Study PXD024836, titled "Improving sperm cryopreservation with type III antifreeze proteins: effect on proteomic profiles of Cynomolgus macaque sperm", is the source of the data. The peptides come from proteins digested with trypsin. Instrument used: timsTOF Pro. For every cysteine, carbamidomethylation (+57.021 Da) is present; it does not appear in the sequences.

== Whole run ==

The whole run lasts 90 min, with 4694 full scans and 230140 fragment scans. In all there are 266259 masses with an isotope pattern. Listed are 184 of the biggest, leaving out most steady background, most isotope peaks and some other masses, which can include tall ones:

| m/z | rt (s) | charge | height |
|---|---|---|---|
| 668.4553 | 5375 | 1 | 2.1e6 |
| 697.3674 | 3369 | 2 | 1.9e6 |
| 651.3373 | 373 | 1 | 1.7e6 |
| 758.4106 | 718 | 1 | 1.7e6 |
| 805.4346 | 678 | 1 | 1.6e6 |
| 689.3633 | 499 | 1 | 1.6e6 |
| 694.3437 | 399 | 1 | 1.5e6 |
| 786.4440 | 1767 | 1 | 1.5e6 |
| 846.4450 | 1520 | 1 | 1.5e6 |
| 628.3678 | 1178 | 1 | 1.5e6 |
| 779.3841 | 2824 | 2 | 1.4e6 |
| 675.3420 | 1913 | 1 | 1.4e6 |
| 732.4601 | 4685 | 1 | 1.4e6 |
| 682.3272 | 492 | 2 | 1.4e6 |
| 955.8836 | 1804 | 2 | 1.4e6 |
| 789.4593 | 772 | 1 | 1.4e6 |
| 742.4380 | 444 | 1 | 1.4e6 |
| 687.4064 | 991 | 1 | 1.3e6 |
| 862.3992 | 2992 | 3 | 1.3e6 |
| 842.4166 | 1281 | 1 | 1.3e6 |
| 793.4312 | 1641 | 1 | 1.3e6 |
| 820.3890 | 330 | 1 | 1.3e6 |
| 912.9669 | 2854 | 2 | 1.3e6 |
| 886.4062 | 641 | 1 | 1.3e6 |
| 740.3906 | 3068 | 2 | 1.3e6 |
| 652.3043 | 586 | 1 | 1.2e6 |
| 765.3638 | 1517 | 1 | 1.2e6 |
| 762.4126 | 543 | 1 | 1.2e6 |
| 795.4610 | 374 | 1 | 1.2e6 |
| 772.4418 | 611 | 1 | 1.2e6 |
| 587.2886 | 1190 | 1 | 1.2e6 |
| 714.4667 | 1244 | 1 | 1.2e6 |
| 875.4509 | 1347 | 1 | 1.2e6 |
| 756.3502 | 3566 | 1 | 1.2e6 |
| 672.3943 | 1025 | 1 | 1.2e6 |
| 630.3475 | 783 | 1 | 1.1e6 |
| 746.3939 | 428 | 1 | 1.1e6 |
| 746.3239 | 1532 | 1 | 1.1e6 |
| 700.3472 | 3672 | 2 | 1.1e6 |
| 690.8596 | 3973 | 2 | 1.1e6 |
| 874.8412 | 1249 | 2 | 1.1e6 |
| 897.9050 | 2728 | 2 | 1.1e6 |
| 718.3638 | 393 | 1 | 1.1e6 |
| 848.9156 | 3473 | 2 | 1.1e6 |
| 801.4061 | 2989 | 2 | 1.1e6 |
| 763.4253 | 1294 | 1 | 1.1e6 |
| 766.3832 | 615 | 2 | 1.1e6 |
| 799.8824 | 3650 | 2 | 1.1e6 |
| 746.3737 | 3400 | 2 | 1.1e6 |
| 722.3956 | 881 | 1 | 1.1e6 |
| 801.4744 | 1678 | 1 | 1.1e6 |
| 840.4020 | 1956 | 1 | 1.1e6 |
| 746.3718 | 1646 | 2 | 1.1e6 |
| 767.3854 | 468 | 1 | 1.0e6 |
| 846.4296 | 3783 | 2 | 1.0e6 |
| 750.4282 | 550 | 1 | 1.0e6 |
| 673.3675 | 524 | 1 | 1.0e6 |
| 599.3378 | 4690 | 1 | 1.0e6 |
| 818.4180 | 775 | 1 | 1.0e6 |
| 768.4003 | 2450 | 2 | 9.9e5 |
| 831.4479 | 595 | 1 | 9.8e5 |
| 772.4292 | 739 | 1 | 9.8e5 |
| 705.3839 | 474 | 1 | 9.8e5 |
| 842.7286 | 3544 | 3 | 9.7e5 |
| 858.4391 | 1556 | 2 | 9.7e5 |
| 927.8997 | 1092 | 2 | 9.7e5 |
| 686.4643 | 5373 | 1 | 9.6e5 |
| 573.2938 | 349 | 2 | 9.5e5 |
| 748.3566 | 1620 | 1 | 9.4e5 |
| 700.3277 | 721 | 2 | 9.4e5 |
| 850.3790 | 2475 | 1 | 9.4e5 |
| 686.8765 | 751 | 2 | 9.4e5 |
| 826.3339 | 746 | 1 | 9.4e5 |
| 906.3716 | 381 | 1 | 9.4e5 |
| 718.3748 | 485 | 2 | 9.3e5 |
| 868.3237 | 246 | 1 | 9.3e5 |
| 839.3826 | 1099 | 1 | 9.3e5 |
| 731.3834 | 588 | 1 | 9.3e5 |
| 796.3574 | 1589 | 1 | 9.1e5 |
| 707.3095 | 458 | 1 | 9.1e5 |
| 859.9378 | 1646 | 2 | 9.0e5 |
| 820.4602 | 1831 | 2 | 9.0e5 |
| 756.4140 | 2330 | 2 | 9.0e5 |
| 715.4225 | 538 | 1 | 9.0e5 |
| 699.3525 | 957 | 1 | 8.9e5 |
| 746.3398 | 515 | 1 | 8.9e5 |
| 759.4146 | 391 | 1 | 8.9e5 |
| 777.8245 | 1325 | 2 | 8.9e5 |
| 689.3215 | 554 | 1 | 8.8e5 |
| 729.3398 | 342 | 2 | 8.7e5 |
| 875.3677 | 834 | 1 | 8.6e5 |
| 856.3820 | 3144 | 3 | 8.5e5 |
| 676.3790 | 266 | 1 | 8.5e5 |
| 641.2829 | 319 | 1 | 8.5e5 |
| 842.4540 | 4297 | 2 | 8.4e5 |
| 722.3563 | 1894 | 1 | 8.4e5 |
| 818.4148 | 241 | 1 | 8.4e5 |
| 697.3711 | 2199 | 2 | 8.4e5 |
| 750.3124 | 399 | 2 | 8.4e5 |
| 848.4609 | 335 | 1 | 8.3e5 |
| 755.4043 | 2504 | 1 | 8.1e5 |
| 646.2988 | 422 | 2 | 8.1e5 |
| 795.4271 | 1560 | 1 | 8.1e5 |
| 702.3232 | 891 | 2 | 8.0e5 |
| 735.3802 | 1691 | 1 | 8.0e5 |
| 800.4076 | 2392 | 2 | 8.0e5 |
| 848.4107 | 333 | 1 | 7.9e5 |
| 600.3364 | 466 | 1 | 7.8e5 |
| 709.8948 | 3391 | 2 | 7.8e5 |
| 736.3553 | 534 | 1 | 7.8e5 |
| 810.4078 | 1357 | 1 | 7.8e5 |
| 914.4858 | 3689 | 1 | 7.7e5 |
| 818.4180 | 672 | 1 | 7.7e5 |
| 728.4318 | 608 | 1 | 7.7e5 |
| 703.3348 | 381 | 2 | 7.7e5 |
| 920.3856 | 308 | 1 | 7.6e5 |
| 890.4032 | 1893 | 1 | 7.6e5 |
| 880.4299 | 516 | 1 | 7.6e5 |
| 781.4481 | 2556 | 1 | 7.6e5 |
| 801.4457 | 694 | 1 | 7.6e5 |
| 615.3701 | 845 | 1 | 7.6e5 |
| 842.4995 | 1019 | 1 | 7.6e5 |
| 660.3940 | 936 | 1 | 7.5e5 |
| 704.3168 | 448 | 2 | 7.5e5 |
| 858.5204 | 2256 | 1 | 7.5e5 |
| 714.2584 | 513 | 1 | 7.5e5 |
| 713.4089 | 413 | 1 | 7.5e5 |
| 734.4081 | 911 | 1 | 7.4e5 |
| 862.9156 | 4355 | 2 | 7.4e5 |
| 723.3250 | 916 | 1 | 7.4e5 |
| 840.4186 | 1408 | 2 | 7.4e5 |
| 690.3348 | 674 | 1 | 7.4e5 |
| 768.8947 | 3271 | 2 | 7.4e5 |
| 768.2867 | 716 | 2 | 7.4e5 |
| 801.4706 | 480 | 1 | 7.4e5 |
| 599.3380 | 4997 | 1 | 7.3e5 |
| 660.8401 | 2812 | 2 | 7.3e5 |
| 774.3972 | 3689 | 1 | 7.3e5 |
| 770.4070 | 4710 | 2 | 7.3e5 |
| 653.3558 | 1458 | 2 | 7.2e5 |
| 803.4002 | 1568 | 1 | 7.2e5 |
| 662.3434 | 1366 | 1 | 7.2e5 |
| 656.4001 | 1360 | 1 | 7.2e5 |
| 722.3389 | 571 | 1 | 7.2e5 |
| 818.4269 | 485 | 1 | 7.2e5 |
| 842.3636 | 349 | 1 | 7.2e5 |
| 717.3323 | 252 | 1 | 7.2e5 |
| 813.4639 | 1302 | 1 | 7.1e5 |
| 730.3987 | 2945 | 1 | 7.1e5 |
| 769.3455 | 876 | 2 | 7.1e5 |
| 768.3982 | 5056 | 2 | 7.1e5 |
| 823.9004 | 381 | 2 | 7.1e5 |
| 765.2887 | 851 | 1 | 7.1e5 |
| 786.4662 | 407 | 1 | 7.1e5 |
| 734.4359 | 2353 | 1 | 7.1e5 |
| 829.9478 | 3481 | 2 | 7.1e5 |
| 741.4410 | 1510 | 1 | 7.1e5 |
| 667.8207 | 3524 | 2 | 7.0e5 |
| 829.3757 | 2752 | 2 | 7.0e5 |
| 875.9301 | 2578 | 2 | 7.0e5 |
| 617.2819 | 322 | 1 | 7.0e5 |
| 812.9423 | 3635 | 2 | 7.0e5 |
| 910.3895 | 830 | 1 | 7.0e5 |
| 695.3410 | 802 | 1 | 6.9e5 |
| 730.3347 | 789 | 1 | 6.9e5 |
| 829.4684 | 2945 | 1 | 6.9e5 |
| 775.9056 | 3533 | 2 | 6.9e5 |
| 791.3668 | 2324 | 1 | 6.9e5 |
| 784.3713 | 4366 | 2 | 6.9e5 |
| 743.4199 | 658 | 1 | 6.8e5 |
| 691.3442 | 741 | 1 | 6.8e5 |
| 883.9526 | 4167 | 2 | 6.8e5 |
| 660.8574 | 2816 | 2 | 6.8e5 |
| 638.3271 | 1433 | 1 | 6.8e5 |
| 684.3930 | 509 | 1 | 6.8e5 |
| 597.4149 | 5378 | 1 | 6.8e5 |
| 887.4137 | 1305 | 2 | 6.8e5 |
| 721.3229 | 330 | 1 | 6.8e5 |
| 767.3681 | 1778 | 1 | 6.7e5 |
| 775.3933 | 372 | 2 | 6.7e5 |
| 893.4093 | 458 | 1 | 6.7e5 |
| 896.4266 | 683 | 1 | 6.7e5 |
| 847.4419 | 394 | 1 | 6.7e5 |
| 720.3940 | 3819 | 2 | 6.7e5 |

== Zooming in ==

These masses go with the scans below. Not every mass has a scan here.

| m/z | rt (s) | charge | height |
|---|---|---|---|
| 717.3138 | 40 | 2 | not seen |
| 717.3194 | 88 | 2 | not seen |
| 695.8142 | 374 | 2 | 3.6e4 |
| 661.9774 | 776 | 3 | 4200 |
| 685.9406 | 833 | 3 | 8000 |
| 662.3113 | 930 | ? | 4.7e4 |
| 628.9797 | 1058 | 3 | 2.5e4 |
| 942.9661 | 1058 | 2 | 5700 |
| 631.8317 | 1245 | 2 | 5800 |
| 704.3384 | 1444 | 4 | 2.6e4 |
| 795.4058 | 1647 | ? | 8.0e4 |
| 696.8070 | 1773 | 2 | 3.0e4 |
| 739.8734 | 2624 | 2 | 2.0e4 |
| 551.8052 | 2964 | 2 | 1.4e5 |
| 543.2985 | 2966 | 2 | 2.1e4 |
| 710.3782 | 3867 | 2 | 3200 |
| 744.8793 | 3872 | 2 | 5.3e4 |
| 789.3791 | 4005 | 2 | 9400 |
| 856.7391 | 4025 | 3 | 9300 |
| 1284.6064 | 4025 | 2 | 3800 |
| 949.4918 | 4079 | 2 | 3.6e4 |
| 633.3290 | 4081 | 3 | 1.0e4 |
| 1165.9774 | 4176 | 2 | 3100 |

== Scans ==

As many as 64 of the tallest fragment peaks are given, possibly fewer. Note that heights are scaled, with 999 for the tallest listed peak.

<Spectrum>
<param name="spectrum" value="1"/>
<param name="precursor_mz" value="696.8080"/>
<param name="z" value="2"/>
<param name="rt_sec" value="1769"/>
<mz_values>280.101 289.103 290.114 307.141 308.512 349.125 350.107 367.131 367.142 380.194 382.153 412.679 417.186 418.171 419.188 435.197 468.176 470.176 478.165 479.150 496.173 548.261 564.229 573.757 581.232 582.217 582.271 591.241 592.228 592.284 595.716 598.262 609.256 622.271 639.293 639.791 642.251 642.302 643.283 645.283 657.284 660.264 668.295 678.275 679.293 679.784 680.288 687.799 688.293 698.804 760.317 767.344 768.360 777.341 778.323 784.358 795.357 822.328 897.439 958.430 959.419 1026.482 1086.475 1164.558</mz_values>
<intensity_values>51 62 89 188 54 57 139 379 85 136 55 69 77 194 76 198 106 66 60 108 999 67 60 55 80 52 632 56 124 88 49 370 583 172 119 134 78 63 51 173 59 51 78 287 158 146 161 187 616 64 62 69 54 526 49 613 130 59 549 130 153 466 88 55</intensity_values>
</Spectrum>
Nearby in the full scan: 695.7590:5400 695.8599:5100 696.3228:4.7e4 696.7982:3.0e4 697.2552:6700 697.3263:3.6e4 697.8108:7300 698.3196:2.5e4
Peptide candidates: {"DNHEISVYQCK": "confident"}
What each peak is:
290.114	y2-17
307.141	y2
349.125	b3-18
350.107	b3-17
367.131	b3
417.186	y3-18
418.171	y3-17
435.197	y3
468.176	a4
478.165	b4-18
479.150	b4-17
496.173	b4
573.757	y9-17(2+)
581.232	y4-17
582.271	y9(2+)
591.241	b5-18
592.228	b5-17
598.262	y4
609.256	b5
639.293	y10(2+)
639.791	y10(2+) isotope
678.275	b6-18
687.799	precursor-18(2+)
688.293	precursor-17(2+)
777.341	b7-18
778.323	b7-17
784.358	y6
795.357	b7
897.439	y7
1026.482	y8
1086.475	b9

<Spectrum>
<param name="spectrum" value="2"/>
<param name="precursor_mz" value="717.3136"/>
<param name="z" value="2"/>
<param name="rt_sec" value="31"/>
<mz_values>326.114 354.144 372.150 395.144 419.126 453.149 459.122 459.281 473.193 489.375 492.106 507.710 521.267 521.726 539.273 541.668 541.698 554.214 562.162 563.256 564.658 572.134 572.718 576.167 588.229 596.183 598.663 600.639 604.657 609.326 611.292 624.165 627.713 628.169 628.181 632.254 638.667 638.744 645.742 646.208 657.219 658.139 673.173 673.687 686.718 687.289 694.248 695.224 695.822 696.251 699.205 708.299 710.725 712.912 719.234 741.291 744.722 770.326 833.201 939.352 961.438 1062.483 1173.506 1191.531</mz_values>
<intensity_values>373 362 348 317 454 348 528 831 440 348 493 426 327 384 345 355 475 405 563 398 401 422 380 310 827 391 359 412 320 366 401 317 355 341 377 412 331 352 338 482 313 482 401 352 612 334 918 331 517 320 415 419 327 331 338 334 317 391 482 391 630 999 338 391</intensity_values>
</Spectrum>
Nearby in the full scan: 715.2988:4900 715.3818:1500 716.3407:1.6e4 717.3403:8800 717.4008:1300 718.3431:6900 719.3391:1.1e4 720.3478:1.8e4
Peptide candidates: {"DQQTDEEEPSKK": "fairly confident"}
What each peak is:
354.144	b3-18
372.150	b3
459.281	y4
473.193	b4
588.229	b5
708.299	precursor-18(2+)
961.438	y8
1062.483	y9
1173.506	y10-17

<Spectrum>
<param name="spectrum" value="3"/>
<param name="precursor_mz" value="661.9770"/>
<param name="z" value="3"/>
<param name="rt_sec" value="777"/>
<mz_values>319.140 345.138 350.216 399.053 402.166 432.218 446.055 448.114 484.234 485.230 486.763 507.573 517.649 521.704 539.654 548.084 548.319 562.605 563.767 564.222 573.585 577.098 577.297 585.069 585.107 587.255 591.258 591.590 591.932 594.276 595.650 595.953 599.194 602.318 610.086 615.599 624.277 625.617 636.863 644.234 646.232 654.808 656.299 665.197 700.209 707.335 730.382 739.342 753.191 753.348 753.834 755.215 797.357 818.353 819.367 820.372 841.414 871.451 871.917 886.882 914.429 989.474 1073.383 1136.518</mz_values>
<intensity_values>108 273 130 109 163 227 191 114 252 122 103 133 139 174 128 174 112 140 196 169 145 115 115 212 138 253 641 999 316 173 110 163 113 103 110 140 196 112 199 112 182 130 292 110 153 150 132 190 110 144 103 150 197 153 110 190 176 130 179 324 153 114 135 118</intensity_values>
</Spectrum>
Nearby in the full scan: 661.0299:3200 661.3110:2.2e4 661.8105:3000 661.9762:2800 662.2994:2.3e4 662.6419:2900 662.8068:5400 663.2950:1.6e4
Peptide candidates: {"LVHEDTYHMQQGLQER": "fairly confident"}
What each peak is:
350.216	b3
432.218	y3
563.767	y9(2+)
591.258	y14(3+)
591.590	y14(3+) isotope
594.276	b5
602.318	y5
656.299	precursor-17(3+)
730.382	y6
753.348	y12(2+)
841.414	y7-17
989.474	y8

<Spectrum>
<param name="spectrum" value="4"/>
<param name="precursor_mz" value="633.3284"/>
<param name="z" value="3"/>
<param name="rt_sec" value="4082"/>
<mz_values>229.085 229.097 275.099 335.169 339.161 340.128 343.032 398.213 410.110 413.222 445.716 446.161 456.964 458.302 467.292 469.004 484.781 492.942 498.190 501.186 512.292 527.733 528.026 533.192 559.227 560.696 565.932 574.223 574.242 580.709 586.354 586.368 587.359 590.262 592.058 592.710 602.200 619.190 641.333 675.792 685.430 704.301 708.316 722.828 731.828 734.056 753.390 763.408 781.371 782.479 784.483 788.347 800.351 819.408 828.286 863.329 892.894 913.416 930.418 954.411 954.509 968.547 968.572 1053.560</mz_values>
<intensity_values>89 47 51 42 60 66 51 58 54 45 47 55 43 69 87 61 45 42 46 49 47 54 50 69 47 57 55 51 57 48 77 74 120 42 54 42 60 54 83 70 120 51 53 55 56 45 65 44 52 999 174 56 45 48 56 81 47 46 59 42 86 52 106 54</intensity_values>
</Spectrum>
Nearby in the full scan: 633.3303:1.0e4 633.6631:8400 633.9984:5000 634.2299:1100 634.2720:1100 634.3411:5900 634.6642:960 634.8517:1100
Peptide candidates: {"TICALGDGAAWPVQGLIR": "fairly confident"}
What each peak is:
458.302	y4
484.781	y8(2+)
586.368	y5
685.430	y6
782.479	y7
788.347	b8
930.418	b10
968.572	y8

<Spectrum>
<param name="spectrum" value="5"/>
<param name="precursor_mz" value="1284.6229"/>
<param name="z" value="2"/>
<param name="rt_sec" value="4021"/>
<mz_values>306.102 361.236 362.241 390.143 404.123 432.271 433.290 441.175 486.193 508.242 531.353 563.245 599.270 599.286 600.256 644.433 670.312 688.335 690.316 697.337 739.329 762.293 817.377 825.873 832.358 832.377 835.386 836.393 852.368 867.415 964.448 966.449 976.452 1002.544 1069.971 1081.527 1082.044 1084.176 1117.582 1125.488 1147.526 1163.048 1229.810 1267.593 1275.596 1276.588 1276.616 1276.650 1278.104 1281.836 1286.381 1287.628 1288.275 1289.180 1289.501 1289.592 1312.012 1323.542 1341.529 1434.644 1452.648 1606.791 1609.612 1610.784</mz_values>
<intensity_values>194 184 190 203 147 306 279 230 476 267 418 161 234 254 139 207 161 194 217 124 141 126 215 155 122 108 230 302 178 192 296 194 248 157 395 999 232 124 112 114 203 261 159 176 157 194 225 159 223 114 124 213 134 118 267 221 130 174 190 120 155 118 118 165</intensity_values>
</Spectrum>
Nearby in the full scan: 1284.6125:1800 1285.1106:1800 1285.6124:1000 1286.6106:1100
Peptide candidates: {"ENYPLAFQCDTLDNNEIVATIK": "fairly confident"}
What each peak is:
404.123	int QCD
486.193	b4-18
531.353	y5
599.286	b5-18
600.256	b5-17
644.433	y6
670.312	b6-18
688.335	b6
817.377	b7-18
835.386	b7
867.415	y15(2+)
1081.527	y19(2+)
1275.596	precursor-18(2+)
1434.644	b12-18
1452.648	b12

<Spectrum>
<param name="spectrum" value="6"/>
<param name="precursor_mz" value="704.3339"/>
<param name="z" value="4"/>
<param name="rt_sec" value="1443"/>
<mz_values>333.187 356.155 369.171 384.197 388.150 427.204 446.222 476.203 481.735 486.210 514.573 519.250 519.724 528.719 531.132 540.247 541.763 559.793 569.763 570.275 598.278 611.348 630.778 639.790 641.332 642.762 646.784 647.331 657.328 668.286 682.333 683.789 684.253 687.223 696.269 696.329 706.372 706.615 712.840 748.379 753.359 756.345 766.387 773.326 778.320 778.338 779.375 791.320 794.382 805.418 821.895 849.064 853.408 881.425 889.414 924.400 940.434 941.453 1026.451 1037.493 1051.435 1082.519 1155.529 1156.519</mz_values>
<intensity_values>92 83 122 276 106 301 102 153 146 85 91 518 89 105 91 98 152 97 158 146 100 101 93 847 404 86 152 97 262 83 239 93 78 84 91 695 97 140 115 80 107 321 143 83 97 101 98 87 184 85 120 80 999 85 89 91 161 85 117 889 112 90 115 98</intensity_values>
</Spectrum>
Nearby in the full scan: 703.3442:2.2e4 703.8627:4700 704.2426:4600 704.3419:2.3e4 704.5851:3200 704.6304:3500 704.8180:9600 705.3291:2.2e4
Peptide candidates: {"VHFTATHPANSN(deam)IPSTTPSPDSELHR": "tentative", "VHFTATHPAN(deam)SNIPSTTPSPDSELHR": "doubtful"}
What each peak is (first sequence):
384.197	b3
427.204	y7(2+)
446.222	b8(2+)
481.735	b9(2+)
519.250	y9(2+)
569.763	y10(2+)
598.278	int PANSN(deam)I
630.778	b12-18(2+)
639.790	b12(2+)
641.332	y5
657.328	b6
696.329	b13(2+)
756.345	y6
766.387	a7
779.375	b15-18(2+)
794.382	b7
853.408	y7
889.414	b17(2+)
940.434	y8
1037.493	y9
1156.519	y22-18(2+)

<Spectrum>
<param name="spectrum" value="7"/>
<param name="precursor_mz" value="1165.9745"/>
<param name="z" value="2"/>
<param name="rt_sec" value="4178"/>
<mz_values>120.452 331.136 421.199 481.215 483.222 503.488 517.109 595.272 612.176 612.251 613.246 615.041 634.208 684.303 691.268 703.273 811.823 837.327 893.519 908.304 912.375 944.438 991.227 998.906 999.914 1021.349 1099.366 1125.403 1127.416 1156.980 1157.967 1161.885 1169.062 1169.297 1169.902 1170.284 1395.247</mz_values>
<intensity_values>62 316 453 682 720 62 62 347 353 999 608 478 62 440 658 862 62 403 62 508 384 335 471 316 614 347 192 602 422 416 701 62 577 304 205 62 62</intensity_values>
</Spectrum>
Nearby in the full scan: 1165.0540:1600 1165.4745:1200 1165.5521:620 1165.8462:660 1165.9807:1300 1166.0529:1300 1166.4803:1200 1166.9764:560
Peptide candidates: {"WFFNSETGECELFAYGGCR with an M+1 precursor": "doubtful"}
What each peak is:
481.215	b3
595.272	b4
612.251	y5
912.375	b7
998.906	y17(2+)
1156.980	precursor-17(2+)

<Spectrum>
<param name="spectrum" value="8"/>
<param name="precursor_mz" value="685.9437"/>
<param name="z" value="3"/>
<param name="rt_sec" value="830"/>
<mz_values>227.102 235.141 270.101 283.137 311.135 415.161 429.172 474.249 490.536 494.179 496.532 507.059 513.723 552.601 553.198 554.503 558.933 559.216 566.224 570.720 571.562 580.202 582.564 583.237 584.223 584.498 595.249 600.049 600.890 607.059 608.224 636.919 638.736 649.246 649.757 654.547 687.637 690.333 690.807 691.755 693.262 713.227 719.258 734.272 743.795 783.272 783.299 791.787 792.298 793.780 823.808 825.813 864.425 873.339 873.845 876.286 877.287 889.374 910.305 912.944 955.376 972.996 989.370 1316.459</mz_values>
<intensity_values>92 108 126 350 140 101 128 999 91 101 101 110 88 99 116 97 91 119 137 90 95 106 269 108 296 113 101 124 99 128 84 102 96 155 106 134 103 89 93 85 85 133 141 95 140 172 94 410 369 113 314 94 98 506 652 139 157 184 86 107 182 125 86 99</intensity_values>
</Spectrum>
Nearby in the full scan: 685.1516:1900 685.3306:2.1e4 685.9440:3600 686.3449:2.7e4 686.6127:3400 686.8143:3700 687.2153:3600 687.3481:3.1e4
Peptide candidates: {"FYVCHYCHEGNDPETK": "confident"}
What each peak is:
283.137	a2
311.135	b2
474.249	y4
513.723	y9(2+)
582.564	y14(3+)
584.223	b8(2+)
636.919	y15(3+)
734.272	b11(2+)
743.795	y12(2+)
783.272	b12-17(2+)
791.787	b12(2+)
823.808	y13(2+)
873.339	y14(2+)
873.845	y14(2+) isotope
889.374	y8

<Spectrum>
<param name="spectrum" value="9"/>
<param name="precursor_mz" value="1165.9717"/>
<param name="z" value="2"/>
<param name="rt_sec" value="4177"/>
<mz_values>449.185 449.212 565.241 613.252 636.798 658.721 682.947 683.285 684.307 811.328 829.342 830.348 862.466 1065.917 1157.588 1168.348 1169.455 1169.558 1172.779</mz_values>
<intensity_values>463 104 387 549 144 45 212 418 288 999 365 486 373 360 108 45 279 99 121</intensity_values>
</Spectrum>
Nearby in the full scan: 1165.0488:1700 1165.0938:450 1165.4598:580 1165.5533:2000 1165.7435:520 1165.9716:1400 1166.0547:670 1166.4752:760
Peptide candidates: {"WFFNSETGECELFAYGGCR with an M+1 precursor": "doubtful", "WFFN(deam)SETGECELFAYGGCR": "doubtful"}
What each peak is (first sequence):
449.185	y4
683.285	y6
811.328	b6
830.348	y7

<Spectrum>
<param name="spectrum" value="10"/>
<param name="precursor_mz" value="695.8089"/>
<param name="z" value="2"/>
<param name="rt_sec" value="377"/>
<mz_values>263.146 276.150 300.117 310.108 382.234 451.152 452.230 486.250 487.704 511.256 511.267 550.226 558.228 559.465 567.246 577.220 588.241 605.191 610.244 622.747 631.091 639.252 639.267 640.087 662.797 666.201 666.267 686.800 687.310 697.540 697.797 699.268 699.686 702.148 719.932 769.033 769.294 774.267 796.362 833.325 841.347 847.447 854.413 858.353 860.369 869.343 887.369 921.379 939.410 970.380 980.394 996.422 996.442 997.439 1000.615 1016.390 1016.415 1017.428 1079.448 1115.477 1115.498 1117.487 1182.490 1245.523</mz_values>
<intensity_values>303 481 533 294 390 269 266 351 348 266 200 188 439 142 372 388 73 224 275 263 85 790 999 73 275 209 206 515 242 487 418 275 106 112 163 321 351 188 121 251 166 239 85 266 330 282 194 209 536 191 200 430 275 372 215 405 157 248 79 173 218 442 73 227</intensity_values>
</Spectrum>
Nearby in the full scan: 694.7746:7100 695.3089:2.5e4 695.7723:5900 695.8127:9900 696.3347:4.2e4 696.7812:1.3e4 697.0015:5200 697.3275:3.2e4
Peptide candidates: {"LGSHGSCSTEVEK": "confident"}
What each peak is:
276.150	y2
452.230	b5
486.250	y4-18
567.246	y10(2+)
639.267	y12(2+)
686.800	precursor-18(2+)
687.310	precursor-17(2+)
869.343	b9-18
887.369	b9
939.410	y8
996.422	y9
1016.415	b10
1115.477	b11

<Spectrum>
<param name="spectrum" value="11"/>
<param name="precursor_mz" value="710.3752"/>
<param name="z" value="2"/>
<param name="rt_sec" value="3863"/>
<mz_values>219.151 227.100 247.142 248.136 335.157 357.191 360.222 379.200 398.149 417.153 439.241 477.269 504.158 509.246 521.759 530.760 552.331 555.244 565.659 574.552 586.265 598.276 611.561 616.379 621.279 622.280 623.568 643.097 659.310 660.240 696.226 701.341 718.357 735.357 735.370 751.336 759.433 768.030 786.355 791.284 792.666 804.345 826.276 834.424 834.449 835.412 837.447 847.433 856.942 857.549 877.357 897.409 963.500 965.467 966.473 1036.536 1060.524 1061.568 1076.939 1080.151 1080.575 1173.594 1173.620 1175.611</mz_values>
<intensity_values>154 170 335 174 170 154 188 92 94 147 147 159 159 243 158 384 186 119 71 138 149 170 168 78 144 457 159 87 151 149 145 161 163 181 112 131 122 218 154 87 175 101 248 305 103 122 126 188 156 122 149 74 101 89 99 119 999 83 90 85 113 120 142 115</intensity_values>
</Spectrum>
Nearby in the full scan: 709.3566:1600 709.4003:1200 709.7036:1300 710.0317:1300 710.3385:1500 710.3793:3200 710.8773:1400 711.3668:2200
Peptide candidates: {"FVIPEVLSEMQK": "confident"}
What each peak is:
219.151	a2
247.142	b2
360.222	b3
521.759	y9-18(2+)
530.760	y9(2+)
622.280	y5
718.357	y6-17
735.370	y6
834.449	y7
963.500	y8
1060.524	y9
1173.620	y10

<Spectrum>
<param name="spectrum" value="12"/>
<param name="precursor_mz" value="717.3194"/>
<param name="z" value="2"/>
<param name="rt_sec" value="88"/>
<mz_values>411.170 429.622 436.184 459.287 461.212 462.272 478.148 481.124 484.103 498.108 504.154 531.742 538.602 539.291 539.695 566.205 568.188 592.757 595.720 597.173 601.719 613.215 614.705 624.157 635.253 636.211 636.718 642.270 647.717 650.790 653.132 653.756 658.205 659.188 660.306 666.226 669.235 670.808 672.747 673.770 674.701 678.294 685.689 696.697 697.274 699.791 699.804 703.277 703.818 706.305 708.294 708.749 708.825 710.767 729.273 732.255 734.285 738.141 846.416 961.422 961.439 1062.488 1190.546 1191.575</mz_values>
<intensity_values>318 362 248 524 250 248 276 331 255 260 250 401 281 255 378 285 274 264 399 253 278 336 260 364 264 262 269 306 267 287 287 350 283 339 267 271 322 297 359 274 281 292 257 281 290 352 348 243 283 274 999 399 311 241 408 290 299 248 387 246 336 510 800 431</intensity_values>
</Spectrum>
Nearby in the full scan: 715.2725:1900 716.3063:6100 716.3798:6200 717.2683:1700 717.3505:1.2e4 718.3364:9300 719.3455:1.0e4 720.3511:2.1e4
The same precursor as scan 2. The peaks in common include that scan's y4, y8 and y9.
Peptide candidates: {"DQQTDEEEPSKK": "fairly confident"}
What each peak is:
459.287	y4
531.742	y9(2+)
635.253	b11-18(2+)
846.416	y7
961.439	y8
1062.488	y9
1190.546	y10

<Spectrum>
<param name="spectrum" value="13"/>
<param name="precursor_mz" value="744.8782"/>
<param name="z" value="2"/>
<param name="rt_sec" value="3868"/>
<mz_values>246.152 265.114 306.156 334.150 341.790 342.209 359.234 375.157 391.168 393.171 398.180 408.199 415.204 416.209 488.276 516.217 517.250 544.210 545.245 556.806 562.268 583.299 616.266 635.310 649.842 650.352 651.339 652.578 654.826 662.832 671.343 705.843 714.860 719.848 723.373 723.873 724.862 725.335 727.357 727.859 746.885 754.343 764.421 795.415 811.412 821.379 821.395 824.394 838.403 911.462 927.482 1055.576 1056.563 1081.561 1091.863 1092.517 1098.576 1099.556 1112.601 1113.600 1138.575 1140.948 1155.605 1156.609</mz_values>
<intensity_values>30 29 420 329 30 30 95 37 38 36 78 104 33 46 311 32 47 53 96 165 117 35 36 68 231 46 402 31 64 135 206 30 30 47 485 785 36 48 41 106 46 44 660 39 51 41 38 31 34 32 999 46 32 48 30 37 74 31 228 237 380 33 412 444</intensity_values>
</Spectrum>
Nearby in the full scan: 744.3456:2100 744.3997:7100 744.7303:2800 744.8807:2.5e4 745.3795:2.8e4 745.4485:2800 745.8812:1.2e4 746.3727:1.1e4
Peptide candidates: {"FWGK(carb)YLYEIAR": "fairly confident"}
What each peak is:
246.152	y2
306.156	a2
334.150	b2
342.209	y3-17
359.234	y3
391.168	b3
415.204	int WGK(carb)
488.276	y4
545.245	b4-17
562.268	b4
651.339	y5
662.832	y10-17(2+)
671.343	y10(2+)
725.335	b5
764.421	y6
821.395	b6-17
838.403	b6
927.482	y7
1081.561	y8-17
1098.576	y8
1138.575	y9-17
1155.605	y9
1156.609	y9 isotope

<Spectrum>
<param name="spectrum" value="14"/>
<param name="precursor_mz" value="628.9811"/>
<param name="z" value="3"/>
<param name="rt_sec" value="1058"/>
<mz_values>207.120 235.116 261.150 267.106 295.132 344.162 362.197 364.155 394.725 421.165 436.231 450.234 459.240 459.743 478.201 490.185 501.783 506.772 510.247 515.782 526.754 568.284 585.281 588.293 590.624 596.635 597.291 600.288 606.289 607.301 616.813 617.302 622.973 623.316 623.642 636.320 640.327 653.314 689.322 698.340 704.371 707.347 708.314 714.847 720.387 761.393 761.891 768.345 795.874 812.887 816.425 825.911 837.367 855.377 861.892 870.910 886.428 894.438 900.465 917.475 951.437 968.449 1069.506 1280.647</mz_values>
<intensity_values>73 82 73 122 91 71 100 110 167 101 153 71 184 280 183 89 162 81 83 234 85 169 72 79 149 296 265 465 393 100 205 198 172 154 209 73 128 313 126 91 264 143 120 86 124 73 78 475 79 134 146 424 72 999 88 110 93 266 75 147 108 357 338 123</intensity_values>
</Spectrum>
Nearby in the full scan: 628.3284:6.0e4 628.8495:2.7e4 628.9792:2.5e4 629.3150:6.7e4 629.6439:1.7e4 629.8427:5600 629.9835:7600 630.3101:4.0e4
Peptide candidates: {"PHENKPLTLSDYQTNK": "confident"}
What each peak is:
207.120	a2
235.116	b2
261.150	y2
267.106	int HE
295.132	b5-17(2+)
362.197	y3
364.155	b3
450.234	b8-18(2+)
459.240	b8(2+)
478.201	b4
506.772	b9-18(2+)
515.782	b9(2+)
588.293	b5-18
606.289	b5
616.813	b11(2+)
622.973	precursor-18(3+)
623.316	precursor-17(3+)
640.327	y11(2+)
653.314	y5
698.340	b12(2+)
704.371	y12(2+)
761.393	y13(2+)
761.891	y13(2+) isotope
768.345	y6
812.887	b14(2+)
816.425	b7
825.911	y14(2+)
837.367	y7-18
855.377	y7
894.438	y15(2+)
917.475	b8
951.437	y8-17
968.449	y8
1069.506	y9

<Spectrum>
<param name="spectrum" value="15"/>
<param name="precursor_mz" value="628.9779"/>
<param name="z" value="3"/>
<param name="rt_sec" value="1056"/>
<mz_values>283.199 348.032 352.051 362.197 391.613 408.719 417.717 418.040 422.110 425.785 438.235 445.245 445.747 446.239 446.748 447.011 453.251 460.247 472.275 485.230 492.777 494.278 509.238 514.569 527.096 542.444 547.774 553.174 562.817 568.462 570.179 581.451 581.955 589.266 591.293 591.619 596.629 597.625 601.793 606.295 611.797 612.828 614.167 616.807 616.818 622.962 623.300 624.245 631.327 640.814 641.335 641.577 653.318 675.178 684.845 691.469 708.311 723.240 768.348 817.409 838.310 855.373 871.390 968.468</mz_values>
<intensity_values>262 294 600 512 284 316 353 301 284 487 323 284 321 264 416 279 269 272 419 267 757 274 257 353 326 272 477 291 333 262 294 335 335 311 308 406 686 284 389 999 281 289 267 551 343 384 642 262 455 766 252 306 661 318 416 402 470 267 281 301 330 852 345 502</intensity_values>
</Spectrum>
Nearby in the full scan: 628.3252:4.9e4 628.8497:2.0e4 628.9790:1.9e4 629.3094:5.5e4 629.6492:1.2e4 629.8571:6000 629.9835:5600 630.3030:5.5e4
Same precursor as scan 14 and at about the same time. The peaks in common include scan 14's b5, b11(2+), y3, y5, y6, y7 and y8.
Peptide candidates: {"PHENKPLTLSDYQTNK": "fairly confident"}
What each peak is:
362.197	y3
408.719	b7(2+)
589.266	b5-17
596.629	y15(3+)
606.295	b5
616.818	b11(2+)
623.300	precursor-17(3+)
631.327	y11-18(2+)
653.318	y5
768.348	y6
817.409	y14-17(2+)
855.373	y7
968.468	y8

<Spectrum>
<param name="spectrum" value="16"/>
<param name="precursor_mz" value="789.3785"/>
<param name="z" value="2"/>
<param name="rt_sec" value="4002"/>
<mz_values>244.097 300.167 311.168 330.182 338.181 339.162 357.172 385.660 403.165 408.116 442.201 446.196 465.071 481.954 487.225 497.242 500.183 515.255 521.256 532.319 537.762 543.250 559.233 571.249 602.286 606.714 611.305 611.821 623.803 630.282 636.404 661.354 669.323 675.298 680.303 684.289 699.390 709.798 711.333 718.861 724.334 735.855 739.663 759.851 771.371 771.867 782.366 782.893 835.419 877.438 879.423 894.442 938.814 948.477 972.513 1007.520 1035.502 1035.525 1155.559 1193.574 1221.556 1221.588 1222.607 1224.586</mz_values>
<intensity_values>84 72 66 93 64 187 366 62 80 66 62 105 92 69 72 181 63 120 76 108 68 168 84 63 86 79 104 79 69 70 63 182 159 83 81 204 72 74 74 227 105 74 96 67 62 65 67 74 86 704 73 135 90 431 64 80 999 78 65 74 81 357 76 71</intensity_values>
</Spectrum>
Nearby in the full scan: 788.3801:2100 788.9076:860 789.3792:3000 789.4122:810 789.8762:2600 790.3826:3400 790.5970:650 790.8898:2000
Peptide candidates: {"ENIWSASEEMLLR": "confident"}
What each peak is:
244.097	b2
339.162	b3-18
357.172	b3
515.255	a4
532.319	y4
543.250	b4
602.286	y10-18(2+)
611.305	y10(2+)
630.282	b5
661.354	y5
684.289	b6-17
877.438	y7
948.477	y8
1035.525	y9
1221.588	y10

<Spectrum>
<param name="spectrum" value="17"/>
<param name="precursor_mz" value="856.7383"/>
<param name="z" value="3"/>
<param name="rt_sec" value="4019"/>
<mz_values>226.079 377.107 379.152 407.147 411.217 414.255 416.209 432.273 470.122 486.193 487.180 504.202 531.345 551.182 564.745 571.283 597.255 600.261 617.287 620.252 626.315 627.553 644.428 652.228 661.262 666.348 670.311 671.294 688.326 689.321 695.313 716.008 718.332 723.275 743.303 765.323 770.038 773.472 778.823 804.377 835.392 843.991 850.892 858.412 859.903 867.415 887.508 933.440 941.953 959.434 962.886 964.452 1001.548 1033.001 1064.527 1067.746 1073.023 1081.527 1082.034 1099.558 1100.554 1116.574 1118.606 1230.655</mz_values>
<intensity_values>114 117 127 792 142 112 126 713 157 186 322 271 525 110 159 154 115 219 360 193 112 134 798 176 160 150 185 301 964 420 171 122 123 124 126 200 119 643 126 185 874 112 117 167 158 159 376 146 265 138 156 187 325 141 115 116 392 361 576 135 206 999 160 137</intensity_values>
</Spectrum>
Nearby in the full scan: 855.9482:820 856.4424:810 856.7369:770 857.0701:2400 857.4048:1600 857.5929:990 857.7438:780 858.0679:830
The same neutral mass as scan 5, in a different charge state and at about the same time. Shared peaks include scan 5's b6, b7, y5, y6, y15(2+) and y19(2+).
Peptide candidates: {"ENYPLAFQCDTLDNNEIVATIK": "confident"}
What each peak is:
226.079	b2-18
377.107	int CDT
379.152	a3
407.147	b3
432.273	y4
486.193	b4-18
487.180	b4-17
504.202	b4
531.345	y5
551.182	int FQCD
600.261	b5-17
617.287	b5
644.428	y6
670.311	b6-18
671.294	b6-17
688.326	b6
773.472	y7
835.392	b7
858.412	y15-18(2+)
867.415	y15(2+)
887.508	y8
1001.548	y9
1033.001	y18(2+)
1073.023	y19-17(2+)
1081.527	y19(2+)
1082.034	y19(2+) isotope
1099.558	y10-17
1116.574	y10

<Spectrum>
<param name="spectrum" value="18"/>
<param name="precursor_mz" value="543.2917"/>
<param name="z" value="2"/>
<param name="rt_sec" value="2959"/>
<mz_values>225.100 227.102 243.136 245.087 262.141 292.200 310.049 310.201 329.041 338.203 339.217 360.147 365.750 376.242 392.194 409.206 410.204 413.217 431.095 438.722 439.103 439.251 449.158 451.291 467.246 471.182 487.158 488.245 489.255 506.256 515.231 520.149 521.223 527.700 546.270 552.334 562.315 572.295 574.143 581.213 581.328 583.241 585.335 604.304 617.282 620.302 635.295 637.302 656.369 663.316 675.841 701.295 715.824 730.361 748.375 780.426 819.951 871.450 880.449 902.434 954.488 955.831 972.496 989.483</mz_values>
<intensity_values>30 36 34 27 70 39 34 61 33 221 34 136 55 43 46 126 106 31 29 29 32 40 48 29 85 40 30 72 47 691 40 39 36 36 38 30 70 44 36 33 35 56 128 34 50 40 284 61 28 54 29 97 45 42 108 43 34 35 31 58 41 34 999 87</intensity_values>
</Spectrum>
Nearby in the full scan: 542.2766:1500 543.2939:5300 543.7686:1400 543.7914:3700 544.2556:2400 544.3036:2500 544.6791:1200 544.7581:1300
Peptide candidates: {"LQ(-nh3)LLEPFDK": "leaning"}
What each peak is:
227.102	int EP
262.141	y2
338.203	b3
409.206	y3
451.291	b4
467.246	int Q(-nh3)LLE
488.245	y4-18
506.256	y4
562.315	b5-18
617.282	y5-18
635.295	y5
730.361	y6-18
748.375	y6
954.488	y8-18
972.496	y8

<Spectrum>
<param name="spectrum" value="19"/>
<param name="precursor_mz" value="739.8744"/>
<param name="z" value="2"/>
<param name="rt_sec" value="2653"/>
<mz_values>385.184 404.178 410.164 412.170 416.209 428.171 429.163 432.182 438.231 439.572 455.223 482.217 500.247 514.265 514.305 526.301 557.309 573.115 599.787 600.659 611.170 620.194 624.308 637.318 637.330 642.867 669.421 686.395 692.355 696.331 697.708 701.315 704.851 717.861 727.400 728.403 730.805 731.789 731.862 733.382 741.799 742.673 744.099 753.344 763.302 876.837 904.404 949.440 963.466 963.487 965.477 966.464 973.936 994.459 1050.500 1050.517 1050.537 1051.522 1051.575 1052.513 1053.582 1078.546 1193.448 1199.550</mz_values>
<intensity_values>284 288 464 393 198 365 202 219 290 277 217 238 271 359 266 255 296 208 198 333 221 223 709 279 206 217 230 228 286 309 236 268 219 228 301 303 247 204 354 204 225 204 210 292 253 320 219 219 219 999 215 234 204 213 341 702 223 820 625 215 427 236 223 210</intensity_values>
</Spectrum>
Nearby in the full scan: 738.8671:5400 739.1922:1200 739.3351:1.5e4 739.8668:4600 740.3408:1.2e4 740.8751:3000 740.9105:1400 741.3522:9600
Peptide candidates: no confident match

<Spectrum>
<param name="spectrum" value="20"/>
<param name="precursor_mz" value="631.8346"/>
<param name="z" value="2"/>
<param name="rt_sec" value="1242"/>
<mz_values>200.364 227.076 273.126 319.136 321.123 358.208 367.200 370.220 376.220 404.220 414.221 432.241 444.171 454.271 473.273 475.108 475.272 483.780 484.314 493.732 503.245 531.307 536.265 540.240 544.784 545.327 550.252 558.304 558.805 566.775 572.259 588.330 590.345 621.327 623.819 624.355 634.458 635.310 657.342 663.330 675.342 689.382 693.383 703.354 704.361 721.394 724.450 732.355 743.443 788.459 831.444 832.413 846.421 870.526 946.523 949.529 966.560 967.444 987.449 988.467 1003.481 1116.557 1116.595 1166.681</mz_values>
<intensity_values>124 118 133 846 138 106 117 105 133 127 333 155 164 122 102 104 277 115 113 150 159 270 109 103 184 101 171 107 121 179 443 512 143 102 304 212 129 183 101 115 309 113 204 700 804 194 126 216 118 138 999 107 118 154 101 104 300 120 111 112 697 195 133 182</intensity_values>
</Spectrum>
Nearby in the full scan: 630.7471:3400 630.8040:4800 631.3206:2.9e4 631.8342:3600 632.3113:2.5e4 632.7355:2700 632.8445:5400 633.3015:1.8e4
Peptide candidates: {"FGNLKN(deam)GVGDIK": "confident"}
What each peak is:
319.136	b3
432.241	y4
493.732	b10-17(2+)
531.307	y5
558.304	y11(2+)
558.805	y11(2+) isotope
588.330	y6
657.342	b6-18
675.342	b6
703.354	y7
732.355	b7
831.444	b8
1003.481	b10
1116.557	b11

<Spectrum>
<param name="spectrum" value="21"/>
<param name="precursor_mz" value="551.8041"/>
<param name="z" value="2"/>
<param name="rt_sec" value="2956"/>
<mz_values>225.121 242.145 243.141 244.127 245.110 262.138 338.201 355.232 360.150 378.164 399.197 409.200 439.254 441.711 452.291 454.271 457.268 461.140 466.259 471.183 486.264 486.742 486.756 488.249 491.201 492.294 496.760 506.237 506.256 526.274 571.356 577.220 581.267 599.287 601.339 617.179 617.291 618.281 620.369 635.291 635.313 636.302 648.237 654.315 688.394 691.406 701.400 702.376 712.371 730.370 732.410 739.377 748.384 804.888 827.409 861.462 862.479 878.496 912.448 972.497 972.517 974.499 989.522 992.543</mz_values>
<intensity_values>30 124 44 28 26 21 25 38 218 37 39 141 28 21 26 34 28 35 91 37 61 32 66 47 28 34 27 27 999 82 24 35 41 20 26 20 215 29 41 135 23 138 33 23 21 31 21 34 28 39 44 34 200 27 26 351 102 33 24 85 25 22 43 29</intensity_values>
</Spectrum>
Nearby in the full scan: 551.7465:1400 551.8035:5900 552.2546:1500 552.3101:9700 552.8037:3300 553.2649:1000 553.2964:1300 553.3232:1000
Peptide candidates: {"LQLLEPFDK": "confident"}
What each peak is:
225.121	b2-17
242.145	b2
244.127	y2-18
245.110	y2-17
262.138	y2
338.201	b3-17
355.232	b3
360.150	int PFD
409.200	y3
486.264	y8-18(2+)
486.756	y8-17(2+)
488.249	y4-18
506.256	y4
617.291	y5-18
618.281	y5-17
635.291	y5
730.370	y6-18
748.384	y6
861.462	y7
972.497	y8-17
989.522	y8

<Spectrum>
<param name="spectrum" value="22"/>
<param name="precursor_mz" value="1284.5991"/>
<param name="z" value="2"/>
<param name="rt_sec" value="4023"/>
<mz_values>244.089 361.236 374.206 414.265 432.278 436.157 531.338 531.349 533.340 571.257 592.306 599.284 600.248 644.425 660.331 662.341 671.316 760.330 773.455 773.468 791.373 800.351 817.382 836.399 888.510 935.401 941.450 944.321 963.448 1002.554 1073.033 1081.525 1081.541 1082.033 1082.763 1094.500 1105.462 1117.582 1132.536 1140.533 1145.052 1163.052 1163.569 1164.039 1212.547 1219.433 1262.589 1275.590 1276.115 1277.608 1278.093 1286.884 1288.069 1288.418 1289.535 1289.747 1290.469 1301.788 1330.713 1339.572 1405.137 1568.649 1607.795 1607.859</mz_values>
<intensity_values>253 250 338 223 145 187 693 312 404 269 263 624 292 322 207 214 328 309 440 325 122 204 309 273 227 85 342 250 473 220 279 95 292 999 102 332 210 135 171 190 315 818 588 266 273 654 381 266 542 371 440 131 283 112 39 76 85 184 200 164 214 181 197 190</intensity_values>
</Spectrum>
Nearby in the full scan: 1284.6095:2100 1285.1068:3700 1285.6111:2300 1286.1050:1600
The same neutral mass as scan 17, in a different charge state and at about the same time. The peaks in common include that scan's y4, y5, y6, y7 and y19(2+).
Peptide candidates: {"ENYPLAFQCDTLDNNEIVATIK": "fairly confident"}
What each peak is:
244.089	b2
361.236	y3
374.206	int YPL
414.265	y4-18
432.278	y4
531.349	y5
599.284	b5-18
644.425	y6
671.316	b6-17
773.468	y7
817.382	b7-18
963.448	b8
1073.033	y19-17(2+)
1081.541	y19(2+)
1105.462	b9-18
1163.052	y20(2+)
1275.590	precursor-18(2+)
1276.115	precursor-17(2+)
1330.713	y12
1339.572	b11

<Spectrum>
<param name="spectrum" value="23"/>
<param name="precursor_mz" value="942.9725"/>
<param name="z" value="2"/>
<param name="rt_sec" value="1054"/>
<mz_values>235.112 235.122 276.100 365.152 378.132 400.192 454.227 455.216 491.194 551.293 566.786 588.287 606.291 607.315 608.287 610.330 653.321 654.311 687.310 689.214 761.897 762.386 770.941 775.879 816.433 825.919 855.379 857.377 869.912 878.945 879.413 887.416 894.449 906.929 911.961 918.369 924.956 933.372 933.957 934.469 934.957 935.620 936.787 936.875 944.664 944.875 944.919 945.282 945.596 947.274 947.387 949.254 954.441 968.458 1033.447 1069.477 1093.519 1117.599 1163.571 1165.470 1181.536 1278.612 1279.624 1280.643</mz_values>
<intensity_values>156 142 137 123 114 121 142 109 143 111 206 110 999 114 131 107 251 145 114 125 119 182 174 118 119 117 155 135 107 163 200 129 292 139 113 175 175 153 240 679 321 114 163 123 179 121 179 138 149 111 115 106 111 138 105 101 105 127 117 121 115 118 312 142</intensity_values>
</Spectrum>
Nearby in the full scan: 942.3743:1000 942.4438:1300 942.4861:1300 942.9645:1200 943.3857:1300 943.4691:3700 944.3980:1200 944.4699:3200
Same neutral mass as scan 14, at another charge and at about the same time. The peaks in common include scan 14's b2, b5, b7, y5, y7, y8, y14(2+) and y15(2+).
Peptide candidates: {"PHENKPLTLSDYQTNK": "confident"}
What each peak is:
235.122	b2
588.287	b5-18
606.291	b5
653.321	y5
762.386	b13(2+)
816.433	b7
825.919	y14(2+)
855.379	y7
869.912	b15(2+)
894.449	y15(2+)
933.957	precursor-18(2+)
934.469	precursor-17(2+)
968.458	y8
1117.599	b10

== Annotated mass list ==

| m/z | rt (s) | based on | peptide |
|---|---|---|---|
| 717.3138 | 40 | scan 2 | DQQTDEEEPSKK |
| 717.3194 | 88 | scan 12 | DQQTDEEEPSKK |
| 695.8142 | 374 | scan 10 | LGSHGSCSTEVEK |
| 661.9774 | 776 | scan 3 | LVHEDTYHMQQGLQER |
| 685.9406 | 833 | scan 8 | FYVCHYCHEGNDPETK |
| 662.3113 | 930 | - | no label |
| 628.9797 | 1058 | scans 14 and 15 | PHENKPLTLSDYQTNK |
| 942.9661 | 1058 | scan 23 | PHENKPLTLSDYQTNK |
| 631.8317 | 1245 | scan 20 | FGNLKN(deam)GVGDIK |
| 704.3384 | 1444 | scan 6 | VHFTATHPANSN(deam)IPSTTPSPDSELHR (site uncertain) |
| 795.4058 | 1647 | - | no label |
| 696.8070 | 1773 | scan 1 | DNHEISVYQCK |
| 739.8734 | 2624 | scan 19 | no label |
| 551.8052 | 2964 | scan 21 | LQLLEPFDK |
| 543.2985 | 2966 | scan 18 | LQ(-nh3)LLEPFDK (uncertain) |
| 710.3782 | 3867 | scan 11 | FVIPEVLSEMQK |
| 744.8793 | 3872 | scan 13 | FWGK(carb)YLYEIAR |
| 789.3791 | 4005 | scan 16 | ENIWSASEEMLLR |
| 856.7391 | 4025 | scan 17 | ENYPLAFQCDTLDNNEIVATIK |
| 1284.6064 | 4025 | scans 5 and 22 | ENYPLAFQCDTLDNNEIVATIK |
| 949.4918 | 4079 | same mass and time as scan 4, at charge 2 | TICALGDGAAWPVQGLIR |
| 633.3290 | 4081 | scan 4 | TICALGDGAAWPVQGLIR |
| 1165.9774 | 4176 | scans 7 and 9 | WFFNSETGECELFAYGGCR with an M+1 precursor (only a guess) |